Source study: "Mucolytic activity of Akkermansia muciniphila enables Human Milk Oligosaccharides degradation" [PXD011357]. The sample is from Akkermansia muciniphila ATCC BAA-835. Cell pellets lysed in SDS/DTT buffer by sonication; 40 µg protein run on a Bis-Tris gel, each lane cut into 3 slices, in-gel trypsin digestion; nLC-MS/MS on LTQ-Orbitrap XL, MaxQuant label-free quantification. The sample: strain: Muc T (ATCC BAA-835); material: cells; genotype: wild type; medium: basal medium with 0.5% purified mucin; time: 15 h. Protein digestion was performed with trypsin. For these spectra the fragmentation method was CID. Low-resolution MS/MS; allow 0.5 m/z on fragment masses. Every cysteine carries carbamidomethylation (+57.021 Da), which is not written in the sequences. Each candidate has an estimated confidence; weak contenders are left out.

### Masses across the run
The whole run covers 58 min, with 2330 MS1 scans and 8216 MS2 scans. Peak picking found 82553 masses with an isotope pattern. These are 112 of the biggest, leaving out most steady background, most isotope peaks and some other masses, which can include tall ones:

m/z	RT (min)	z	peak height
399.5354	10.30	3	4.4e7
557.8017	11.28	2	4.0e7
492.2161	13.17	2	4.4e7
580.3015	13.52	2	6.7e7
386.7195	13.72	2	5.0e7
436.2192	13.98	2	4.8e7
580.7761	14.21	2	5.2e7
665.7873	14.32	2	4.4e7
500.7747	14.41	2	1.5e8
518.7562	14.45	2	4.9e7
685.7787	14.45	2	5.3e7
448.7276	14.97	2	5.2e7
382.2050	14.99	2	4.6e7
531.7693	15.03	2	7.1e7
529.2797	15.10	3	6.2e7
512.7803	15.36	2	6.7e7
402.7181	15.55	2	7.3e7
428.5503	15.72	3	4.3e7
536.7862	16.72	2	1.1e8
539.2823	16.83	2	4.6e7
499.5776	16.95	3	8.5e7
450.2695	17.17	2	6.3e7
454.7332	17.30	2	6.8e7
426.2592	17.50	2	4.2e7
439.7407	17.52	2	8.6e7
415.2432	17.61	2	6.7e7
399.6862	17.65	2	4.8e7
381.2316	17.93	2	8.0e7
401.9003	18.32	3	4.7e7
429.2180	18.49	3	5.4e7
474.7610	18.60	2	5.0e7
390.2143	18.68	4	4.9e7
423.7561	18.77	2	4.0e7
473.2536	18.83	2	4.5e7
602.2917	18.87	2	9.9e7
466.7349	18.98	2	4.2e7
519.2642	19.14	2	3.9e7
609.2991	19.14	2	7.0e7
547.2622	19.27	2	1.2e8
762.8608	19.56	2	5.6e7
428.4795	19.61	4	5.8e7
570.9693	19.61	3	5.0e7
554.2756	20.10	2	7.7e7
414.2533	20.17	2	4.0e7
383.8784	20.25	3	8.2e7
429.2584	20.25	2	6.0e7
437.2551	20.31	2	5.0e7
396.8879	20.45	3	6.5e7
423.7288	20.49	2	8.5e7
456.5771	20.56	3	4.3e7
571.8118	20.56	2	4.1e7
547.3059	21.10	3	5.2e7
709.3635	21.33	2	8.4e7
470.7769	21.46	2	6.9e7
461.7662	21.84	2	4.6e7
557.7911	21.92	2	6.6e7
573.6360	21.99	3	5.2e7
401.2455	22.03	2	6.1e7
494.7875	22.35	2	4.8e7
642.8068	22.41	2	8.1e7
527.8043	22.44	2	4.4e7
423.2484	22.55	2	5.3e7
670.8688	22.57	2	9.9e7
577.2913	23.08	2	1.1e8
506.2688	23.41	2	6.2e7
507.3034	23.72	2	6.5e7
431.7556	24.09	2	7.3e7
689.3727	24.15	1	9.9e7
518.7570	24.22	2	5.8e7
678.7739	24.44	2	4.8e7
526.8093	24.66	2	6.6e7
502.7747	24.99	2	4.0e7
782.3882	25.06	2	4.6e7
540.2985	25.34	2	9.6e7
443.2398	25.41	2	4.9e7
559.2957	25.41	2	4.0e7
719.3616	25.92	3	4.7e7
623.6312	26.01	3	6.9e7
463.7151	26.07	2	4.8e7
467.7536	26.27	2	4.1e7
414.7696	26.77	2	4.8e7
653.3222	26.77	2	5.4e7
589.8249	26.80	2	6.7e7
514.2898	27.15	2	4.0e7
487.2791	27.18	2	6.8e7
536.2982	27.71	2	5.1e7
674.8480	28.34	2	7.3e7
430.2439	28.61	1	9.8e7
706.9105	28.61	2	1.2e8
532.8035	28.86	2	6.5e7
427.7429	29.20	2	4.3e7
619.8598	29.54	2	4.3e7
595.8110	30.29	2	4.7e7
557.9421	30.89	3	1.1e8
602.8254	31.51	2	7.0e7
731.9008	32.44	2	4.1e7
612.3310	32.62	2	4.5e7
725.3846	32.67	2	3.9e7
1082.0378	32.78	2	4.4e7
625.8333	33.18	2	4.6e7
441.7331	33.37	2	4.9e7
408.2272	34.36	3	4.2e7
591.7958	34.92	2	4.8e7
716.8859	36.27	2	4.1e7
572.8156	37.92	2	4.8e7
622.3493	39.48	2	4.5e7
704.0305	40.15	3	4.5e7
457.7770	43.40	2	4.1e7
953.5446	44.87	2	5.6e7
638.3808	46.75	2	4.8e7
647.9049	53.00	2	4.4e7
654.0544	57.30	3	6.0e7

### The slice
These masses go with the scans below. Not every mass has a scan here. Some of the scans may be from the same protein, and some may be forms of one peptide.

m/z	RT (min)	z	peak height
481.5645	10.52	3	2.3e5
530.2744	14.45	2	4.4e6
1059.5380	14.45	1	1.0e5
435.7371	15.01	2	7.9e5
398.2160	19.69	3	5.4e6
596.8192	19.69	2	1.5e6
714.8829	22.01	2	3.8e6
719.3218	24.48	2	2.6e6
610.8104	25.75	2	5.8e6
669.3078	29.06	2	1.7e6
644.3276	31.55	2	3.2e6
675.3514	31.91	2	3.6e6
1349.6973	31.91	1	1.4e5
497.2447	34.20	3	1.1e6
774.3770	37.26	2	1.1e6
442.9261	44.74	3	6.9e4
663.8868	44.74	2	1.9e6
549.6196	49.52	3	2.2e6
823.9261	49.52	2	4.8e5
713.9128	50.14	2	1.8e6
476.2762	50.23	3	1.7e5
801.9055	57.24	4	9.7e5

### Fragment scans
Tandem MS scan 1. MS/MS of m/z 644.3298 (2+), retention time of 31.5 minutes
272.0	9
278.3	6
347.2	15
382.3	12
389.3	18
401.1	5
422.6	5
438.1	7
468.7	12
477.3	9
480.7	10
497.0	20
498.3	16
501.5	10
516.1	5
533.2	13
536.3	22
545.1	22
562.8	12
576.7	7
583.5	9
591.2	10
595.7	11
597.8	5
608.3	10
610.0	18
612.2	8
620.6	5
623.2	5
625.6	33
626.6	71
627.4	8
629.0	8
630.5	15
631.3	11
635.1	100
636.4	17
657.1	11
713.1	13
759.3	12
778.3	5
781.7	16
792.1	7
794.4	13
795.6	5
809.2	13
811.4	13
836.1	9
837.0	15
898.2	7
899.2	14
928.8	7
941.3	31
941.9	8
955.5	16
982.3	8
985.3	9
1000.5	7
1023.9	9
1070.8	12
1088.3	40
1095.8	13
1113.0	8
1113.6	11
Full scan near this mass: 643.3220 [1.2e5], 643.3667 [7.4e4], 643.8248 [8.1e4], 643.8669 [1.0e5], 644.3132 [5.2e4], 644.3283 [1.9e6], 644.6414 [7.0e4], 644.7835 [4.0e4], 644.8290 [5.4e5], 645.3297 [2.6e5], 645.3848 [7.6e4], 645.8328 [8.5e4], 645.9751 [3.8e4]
Ranking:
  AQFFYGNATLR - confident, 99%
From: Biosynthetic arginine decarboxylase (speA, B2UM33)
Peaks accounted for: 389.3 = y3+ | 794.4 = y7+ | 941.3 = y8+ | 1088.3 = y9+ | 347.2 = b3+ | 657.1 = b5+ | 899.2 = b8+ | 1000.5 = b9+ | 1113.6 = b10+ | 982.3 = b9-H2O+ | 635.1 = precursor-H2O++ | 795.6 = y7+ M+1

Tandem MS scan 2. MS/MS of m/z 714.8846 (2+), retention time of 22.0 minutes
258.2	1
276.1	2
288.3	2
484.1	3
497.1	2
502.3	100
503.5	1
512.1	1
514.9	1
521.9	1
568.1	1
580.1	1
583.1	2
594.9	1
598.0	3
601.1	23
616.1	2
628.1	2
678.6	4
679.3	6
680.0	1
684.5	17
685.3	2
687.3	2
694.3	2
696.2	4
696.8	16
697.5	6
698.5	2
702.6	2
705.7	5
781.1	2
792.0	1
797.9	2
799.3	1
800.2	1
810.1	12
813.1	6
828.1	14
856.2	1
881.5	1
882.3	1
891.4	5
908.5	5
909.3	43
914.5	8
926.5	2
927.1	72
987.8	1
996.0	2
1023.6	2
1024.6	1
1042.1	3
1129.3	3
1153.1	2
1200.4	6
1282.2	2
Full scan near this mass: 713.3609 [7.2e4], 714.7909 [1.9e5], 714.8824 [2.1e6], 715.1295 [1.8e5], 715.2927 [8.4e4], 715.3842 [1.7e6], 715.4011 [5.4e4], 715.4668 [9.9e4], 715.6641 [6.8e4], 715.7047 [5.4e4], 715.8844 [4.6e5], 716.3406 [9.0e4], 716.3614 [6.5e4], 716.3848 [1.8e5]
Ranking:
  EVASQTVLVPEEK - confident, 99%
From: Tubulin/FtsZ GTPase (Amuc_0152, B2ULV2)
Peaks accounted for: 276.1 = y2+ | 502.3 = y4+ | 601.1 = y5+ | 813.1 = y7+ | 1129.3 = y10+ | 1200.4 = y11+ | 828.1 = b8+ | 927.1 = b9+ | 484.1 = y4-H2O+ | 696.2 = y6-H2O+ | 497.1 = b5-H2O+ | 598.0 = b6-H2O+ | 810.1 = b8-H2O+ | 909.3 = b9-H2O+ | 705.7 = precursor-H2O++ | 503.5 = y4+ M+1

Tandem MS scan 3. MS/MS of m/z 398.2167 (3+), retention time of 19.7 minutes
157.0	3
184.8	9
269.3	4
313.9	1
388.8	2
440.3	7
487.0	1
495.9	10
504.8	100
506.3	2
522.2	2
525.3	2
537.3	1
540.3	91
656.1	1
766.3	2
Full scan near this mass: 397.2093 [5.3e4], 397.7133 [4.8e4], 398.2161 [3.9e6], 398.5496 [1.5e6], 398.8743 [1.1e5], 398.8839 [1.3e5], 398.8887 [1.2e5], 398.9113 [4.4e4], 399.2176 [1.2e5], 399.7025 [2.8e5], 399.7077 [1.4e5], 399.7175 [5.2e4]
Ranking:
  IAELNDSFRK - confident, 99%
From: Biosynthetic arginine decarboxylase (speA, B2UM33)
Peaks accounted for: 269.3 = y4++ | 766.3 = y6+ | 440.3 = y7++ | 504.8 = y8++ | 540.3 = y9++ | 184.8 = b2+ | 656.1 = b6+ | 495.9 = y8-H2O++ | 157.0 = a2+

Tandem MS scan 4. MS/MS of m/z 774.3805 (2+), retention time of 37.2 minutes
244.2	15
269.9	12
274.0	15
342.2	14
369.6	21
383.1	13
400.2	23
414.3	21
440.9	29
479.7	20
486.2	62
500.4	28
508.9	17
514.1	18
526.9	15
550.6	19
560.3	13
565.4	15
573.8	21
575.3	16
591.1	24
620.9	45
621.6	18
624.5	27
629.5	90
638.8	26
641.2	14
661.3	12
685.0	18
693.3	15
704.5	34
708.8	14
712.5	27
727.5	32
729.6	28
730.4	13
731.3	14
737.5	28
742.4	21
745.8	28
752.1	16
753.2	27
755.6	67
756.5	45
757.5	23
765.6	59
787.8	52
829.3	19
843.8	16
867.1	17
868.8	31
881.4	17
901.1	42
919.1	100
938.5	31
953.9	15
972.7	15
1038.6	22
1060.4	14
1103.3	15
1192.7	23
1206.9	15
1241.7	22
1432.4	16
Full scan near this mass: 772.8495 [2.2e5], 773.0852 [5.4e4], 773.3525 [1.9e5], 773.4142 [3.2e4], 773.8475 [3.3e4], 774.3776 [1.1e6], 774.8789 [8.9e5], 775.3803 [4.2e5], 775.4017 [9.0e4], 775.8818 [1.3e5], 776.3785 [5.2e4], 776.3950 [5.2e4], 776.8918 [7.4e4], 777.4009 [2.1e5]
Ranking:
  MLAEMETIPEDLR - fairly confident, 95%
From: Biosynthetic arginine decarboxylase (speA, B2UM33)
Peaks accounted for: 629.5 = y5+ | 742.4 = y6+ | 972.7 = y8+ | 708.8 = y12++ | 765.6 = precursor-H2O++

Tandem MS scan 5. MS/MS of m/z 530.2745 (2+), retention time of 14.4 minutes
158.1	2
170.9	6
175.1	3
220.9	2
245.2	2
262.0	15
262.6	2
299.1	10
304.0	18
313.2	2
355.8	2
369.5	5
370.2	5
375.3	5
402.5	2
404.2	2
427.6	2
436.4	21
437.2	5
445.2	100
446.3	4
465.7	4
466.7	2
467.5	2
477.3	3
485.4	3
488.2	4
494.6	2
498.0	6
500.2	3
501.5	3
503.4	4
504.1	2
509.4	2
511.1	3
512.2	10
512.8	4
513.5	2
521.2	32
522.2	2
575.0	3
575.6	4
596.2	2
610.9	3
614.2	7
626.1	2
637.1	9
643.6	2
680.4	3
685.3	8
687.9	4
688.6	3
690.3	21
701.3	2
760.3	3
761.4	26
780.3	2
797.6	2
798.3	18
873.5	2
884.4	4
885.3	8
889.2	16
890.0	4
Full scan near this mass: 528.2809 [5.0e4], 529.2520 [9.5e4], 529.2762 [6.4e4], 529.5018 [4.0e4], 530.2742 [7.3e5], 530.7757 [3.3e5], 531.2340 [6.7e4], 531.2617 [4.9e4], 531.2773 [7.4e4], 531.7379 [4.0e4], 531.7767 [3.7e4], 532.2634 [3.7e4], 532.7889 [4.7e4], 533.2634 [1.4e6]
Ranking:
  AVQADEALSR - confident, 99%
From: Tubulin/FtsZ GTPase (Amuc_0152, B2ULV2)
Peaks accounted for: 175.1 = y1+ | 262.0 = y2+ | 375.3 = y3+ | 690.3 = y6+ | 761.4 = y7+ | 889.2 = y8+ | 445.2 = y8++ | 299.1 = b3+ | 370.2 = b4+ | 485.4 = b5+ | 614.2 = b6+ | 685.3 = b7+ | 798.3 = b8+ | 885.3 = b9+ | 436.4 = y8-H2O++ | 596.2 = b6-H2O+ | 780.3 = b8-H2O+ | 521.2 = precursor-H2O++

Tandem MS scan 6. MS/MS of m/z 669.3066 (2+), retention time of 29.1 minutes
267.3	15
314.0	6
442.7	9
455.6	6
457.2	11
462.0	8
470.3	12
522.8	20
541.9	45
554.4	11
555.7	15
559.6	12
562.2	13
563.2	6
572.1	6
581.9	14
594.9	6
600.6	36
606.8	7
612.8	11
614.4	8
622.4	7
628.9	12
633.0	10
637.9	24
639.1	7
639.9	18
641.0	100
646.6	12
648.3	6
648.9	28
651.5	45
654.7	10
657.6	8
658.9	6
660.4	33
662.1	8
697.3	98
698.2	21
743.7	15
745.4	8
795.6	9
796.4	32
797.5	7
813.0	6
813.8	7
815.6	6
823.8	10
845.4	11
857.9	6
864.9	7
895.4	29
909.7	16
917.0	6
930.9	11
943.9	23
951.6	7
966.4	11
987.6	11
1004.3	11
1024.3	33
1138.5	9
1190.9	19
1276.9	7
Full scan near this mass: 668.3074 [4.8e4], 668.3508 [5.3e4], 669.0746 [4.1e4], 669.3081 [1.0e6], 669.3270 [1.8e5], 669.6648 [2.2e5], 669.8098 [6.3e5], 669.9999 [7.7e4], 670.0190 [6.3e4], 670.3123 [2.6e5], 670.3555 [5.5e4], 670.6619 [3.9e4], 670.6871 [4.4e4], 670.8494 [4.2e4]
Ranking:
  DVVEVVGDMCSK - confident, 99%
From: Biosynthetic arginine decarboxylase (speA, B2UM33)
Peaks accounted for: 639.9 = y5+ | 697.3 = y6+ | 796.4 = y7+ | 895.4 = y8+ | 1024.3 = y9+ | 562.2 = y10++ | 314.0 = b3+ | 541.9 = b5+ | 641.0 = b6+ | 660.4 = precursor-H2O++ | 797.5 = y7+ M+1

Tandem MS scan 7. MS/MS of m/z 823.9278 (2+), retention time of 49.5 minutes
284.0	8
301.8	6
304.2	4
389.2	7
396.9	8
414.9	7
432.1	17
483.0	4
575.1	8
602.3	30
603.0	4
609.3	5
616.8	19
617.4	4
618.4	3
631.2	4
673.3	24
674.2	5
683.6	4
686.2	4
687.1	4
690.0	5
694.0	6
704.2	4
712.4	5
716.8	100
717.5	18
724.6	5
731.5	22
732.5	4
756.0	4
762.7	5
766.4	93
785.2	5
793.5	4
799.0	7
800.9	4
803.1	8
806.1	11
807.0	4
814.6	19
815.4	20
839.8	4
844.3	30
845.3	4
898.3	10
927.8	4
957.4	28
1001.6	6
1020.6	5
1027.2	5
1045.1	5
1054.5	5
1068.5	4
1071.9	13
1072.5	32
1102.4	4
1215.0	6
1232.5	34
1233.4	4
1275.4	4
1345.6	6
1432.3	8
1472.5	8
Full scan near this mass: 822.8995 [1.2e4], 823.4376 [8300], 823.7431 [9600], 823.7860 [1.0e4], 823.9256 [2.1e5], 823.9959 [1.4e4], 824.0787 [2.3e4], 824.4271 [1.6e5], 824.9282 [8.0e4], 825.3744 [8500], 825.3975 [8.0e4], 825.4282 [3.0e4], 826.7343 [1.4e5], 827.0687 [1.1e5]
Ranking:
  DVSLCDLLEGLKER - confident, 99%
From: Biosynthetic arginine decarboxylase (speA, B2UM33)
Peaks accounted for: 304.2 = y2+ | 432.1 = y3+ | 602.3 = y5+ | 731.5 = y6+ | 844.3 = y7+ | 957.4 = y8+ | 1072.5 = y9+ | 1232.5 = y10+ | 616.8 = y10++ | 1345.6 = y11+ | 673.3 = y11++ | 1432.3 = y12+ | 716.8 = y12++ | 766.4 = y13++ | 575.1 = b5+ | 690.0 = b6+ | 803.1 = b7+ | 1102.4 = b10+ | 1472.5 = b13+ | 1054.5 = y9-H2O+ | 284.0 = b3-H2O+ | 396.9 = b4-H2O+ | 785.2 = b7-H2O+ | 898.3 = b8-H2O+ | 814.6 = precursor-H2O++ | 732.5 = y6+ M+1 | 845.3 = y7+ M+1 | 1233.4 = y10+ M+1

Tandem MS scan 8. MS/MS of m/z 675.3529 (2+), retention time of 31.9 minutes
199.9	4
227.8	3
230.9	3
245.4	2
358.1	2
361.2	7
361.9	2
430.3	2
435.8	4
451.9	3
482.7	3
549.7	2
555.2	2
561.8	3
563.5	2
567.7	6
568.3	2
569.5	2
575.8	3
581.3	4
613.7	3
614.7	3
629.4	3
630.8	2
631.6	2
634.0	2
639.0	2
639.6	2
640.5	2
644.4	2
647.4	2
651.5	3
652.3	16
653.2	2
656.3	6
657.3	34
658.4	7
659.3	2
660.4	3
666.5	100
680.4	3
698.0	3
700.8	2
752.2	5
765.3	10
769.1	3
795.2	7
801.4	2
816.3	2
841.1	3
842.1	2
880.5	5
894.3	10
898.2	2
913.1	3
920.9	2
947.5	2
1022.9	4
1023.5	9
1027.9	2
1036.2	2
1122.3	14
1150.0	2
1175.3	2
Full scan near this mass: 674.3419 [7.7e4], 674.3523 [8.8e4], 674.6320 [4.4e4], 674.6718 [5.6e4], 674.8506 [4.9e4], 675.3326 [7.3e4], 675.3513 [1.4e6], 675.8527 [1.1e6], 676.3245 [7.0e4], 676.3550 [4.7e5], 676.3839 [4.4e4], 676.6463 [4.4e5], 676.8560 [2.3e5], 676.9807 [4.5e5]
Ranking:
  QVVEEIAEFGTK - confident, 99%
From: Biosynthetic arginine decarboxylase (speA, B2UM33)
Peaks accounted for: 581.3 = y5+ | 652.3 = y6+ | 765.3 = y7+ | 894.3 = y8+ | 1023.5 = y9+ | 1122.3 = y10+ | 561.8 = y10++ | 769.1 = b7+ | 898.2 = b8+ | 680.4 = b6-H2O+ | 752.2 = b7-NH3+ | 199.9 = a2+ | 666.5 = precursor-H2O++ | 653.2 = y6+ M+1

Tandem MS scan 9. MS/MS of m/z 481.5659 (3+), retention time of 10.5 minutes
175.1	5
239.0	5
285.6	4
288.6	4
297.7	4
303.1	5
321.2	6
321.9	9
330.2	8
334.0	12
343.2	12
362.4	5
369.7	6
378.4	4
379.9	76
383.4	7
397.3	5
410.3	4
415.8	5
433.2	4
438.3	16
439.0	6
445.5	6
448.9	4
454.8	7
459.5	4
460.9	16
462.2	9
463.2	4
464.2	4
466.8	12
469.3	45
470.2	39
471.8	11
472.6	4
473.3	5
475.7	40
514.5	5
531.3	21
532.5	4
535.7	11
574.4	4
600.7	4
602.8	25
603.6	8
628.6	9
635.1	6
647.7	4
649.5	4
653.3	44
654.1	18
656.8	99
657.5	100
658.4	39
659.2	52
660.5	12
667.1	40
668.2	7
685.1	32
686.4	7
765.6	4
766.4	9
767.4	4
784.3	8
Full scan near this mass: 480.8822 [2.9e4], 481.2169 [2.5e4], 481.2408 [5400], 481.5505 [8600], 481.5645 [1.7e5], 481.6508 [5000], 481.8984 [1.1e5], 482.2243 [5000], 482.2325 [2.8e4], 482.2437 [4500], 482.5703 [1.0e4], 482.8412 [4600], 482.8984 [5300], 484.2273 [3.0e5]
Ranking:
  HTGNCDVQDLKR - confident, 99%
From: Sulfatase (Amuc_0491, B2UNV9)
Peaks accounted for: 175.1 = y1+ | 303.1 = y2+ | 531.3 = y4+ | 659.2 = y5+ | 330.2 = y5++ | 379.9 = y6++ | 602.8 = y10++ | 653.3 = y11++ | 239.0 = b2+ | 685.1 = b6+ | 343.2 = b6++ | 784.3 = b7+ | 334.0 = b6-H2O++ | 475.7 = precursor-H2O+++

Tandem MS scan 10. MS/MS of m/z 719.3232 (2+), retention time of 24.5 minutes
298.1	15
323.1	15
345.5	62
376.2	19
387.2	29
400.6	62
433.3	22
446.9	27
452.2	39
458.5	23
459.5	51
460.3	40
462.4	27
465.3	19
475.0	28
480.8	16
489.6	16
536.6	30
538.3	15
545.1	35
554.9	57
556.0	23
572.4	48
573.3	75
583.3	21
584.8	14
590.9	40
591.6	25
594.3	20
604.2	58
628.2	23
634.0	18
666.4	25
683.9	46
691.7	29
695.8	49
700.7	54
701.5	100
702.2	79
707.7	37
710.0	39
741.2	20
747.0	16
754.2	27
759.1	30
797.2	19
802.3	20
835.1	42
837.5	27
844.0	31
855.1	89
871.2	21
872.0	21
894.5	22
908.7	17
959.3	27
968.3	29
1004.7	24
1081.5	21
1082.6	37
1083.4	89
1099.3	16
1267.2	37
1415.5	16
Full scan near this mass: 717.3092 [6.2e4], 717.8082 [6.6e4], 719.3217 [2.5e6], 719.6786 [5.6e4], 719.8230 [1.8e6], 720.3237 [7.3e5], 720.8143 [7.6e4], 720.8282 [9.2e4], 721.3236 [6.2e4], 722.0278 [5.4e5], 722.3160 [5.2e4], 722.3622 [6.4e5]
Ranking:
  AVLADITCDCDGK - confident, 99%
From: Biosynthetic arginine decarboxylase (speA, B2UM33)
Peaks accounted for: 754.2 = y6+ | 855.1 = y7+ | 968.3 = y8+ | 1083.4 = y9+ | 1267.2 = y11+ | 634.0 = y11++ | 583.3 = b6+ | 959.3 = b9+ | 683.9 = y12++ or b7+ | 710.0 = precursor-H2O++

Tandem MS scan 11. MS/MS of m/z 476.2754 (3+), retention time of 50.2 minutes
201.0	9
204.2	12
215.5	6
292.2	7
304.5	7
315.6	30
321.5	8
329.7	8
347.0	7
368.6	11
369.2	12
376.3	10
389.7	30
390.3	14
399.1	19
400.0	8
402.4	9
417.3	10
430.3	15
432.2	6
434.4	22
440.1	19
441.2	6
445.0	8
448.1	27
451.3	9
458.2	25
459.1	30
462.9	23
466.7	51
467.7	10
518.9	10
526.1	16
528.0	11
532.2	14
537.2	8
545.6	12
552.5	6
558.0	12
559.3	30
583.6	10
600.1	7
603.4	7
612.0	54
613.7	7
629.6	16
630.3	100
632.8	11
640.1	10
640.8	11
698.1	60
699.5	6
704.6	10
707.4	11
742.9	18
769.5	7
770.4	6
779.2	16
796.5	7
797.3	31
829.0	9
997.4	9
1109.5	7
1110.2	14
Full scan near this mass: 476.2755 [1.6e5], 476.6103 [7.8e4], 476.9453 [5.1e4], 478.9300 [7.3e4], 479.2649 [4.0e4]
Ranking:
  LEALVDGVAEILGK - confident, 99%
From: Tubulin/FtsZ GTPase (Amuc_0152, B2ULV2)
Peaks accounted for: 204.2 = y2+ | 430.3 = y4+ | 215.5 = y4++ | 559.3 = y5+ | 630.3 = y6+ | 315.6 = y6++ | 451.3 = y9++ | 526.1 = b5+ | 698.1 = b7+ | 797.3 = b8+ | 997.4 = b10+ | 612.0 = b12++ | 640.8 = b13++ | 390.3 = b8-H2O++ | 603.4 = b12-H2O++ | 399.1 = b8++ or a4+

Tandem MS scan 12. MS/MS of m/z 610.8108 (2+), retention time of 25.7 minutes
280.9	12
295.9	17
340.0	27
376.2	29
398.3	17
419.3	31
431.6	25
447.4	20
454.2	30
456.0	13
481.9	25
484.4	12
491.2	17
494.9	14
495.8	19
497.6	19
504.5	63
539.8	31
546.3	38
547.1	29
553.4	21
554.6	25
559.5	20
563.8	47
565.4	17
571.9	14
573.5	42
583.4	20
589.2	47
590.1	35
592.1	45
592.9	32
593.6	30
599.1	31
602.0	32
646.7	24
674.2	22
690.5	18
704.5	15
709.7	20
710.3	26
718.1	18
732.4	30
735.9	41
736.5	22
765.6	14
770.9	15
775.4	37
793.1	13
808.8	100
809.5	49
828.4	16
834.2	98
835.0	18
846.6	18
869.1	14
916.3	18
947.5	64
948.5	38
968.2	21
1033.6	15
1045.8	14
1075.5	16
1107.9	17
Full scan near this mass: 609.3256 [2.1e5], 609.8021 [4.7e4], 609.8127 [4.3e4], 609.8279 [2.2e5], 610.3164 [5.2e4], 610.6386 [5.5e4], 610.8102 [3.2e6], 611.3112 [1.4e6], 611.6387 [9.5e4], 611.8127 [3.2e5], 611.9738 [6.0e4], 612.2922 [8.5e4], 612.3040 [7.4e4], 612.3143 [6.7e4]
Ranking:
  ICLCGIGAAGTK - confident, 99%
From: Tubulin/FtsZ GTPase (Amuc_0152, B2ULV2)
Peaks accounted for: 376.2 = y4+ | 447.4 = y5+ | 504.5 = y6+ | 674.2 = y8+ | 834.2 = y9+ | 947.5 = y10+ | 916.3 = b9+ | 602.0 = precursor-H2O++ | 835.0 = y9+ M+1 | 948.5 = y10+ M+1

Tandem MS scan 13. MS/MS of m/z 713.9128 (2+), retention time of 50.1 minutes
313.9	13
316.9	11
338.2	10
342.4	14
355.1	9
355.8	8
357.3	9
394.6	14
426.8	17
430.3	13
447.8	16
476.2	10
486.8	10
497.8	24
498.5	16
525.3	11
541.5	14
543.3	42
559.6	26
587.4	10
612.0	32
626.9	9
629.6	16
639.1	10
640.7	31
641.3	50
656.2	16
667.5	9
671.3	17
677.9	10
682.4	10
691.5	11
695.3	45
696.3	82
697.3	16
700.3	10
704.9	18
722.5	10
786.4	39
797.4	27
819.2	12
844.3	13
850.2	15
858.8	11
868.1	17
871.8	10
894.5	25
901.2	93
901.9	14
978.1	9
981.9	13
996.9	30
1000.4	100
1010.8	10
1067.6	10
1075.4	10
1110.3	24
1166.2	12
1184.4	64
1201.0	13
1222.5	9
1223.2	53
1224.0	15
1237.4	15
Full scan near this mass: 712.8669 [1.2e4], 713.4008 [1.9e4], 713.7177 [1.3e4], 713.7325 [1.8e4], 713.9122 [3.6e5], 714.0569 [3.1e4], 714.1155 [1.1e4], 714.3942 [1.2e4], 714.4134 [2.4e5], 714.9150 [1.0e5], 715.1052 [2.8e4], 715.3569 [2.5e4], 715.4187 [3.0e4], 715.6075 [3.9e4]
Ranking:
  LEALVDGVAEILGK - confident, 99%
From: Tubulin/FtsZ GTPase (Amuc_0152, B2ULV2)
Peaks accounted for: 316.9 = y3+ | 430.3 = y4+ | 786.4 = y8+ | 901.2 = y9+ | 1000.4 = y10+ | 1184.4 = y12+ | 313.9 = b3+ | 641.3 = b6+ | 797.4 = b8+ | 1110.3 = b11+ | 850.2 = b9-H2O+ | 704.9 = precursor-H2O++

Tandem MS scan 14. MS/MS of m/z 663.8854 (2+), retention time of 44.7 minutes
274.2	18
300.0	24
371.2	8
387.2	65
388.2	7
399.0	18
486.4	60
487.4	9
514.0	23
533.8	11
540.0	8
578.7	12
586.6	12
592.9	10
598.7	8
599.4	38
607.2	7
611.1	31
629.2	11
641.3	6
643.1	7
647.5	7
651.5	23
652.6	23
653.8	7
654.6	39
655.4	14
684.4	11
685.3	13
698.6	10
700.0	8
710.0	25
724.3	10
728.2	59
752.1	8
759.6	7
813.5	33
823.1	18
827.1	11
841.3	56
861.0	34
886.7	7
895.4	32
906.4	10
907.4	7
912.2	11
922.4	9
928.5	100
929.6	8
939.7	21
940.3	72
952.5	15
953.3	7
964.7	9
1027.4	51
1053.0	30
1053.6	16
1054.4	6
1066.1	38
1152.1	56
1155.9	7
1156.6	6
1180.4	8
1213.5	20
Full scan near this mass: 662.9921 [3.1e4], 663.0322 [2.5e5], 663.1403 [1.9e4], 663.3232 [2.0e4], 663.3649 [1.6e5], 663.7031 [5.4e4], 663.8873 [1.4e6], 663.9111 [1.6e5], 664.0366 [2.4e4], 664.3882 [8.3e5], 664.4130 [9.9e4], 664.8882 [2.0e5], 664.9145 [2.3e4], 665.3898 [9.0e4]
Ranking:
  LGEVDDVLVLVR - confident, 99%
From: Tubulin/FtsZ GTPase (Amuc_0152, B2ULV2)
Peaks accounted for: 274.2 = y2+ | 387.2 = y3+ | 486.4 = y4+ | 599.4 = y5+ | 698.6 = y6+ | 813.5 = y7+ | 928.5 = y8+ | 1027.4 = y9+ | 578.7 = y10++ | 1213.5 = y11+ | 607.2 = y11++ | 300.0 = b3+ | 399.0 = b4+ | 514.0 = b5+ | 629.2 = b6+ | 728.2 = b7+ | 841.3 = b8+ | 940.3 = b9+ | 1053.6 = b10+ | 611.1 = b6-H2O+ | 922.4 = b9-H2O+ | 371.2 = a4+ | 654.6 = precursor-H2O++ | 388.2 = y3+ M+1 | 487.4 = y4+ M+1 | 929.6 = y8+ M+1

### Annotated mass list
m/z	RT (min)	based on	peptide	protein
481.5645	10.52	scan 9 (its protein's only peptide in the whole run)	HTGNCDVQDLKR	Sulfatase (B2UNV9) (rests on one peptide)
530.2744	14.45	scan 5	AVQADEALSR	Tubulin/FtsZ GTPase (B2ULV2)
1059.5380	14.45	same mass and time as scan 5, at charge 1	AVQADEALSR	Tubulin/FtsZ GTPase (B2ULV2)
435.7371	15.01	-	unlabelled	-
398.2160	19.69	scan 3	IAELNDSFRK	speA
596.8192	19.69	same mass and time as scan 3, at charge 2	IAELNDSFRK	speA
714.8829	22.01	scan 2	EVASQTVLVPEEK	Tubulin/FtsZ GTPase (B2ULV2)
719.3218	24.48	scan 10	AVLADITCDCDGK	speA
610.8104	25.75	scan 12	ICLCGIGAAGTK	Tubulin/FtsZ GTPase (B2ULV2)
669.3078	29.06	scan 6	DVVEVVGDMCSK	speA
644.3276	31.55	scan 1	AQFFYGNATLR	speA
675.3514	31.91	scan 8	QVVEEIAEFGTK	speA
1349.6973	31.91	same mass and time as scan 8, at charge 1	QVVEEIAEFGTK	speA
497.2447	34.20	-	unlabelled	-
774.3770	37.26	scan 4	MLAEMETIPEDLR	speA
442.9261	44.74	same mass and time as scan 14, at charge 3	LGEVDDVLVLVR	Tubulin/FtsZ GTPase (B2ULV2)
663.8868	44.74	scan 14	LGEVDDVLVLVR	Tubulin/FtsZ GTPase (B2ULV2)
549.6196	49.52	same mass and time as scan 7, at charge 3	DVSLCDLLEGLKER	speA
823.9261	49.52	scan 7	DVSLCDLLEGLKER	speA
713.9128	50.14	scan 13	LEALVDGVAEILGK	Tubulin/FtsZ GTPase (B2ULV2)
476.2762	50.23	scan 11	LEALVDGVAEILGK	Tubulin/FtsZ GTPase (B2ULV2)
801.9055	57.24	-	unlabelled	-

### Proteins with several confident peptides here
- Scans 1, 3, 4, 6, 7, 8 and 10: 7 peptides of Biosynthetic arginine decarboxylase (speA, B2UM33). These scans cover residues 55-68, 86-95, 119-130, 326-337, 418-428, 447-459 and 505-517 of its 645 residues.
- Scans 2, 5, 11, 12, 13 and 14: 5 peptides of Tubulin/FtsZ GTPase (Amuc_0152, B2ULV2). These scans cover residues 16-27, 146-155, 259-270, 280-293 and 335-347 of its 485 residues.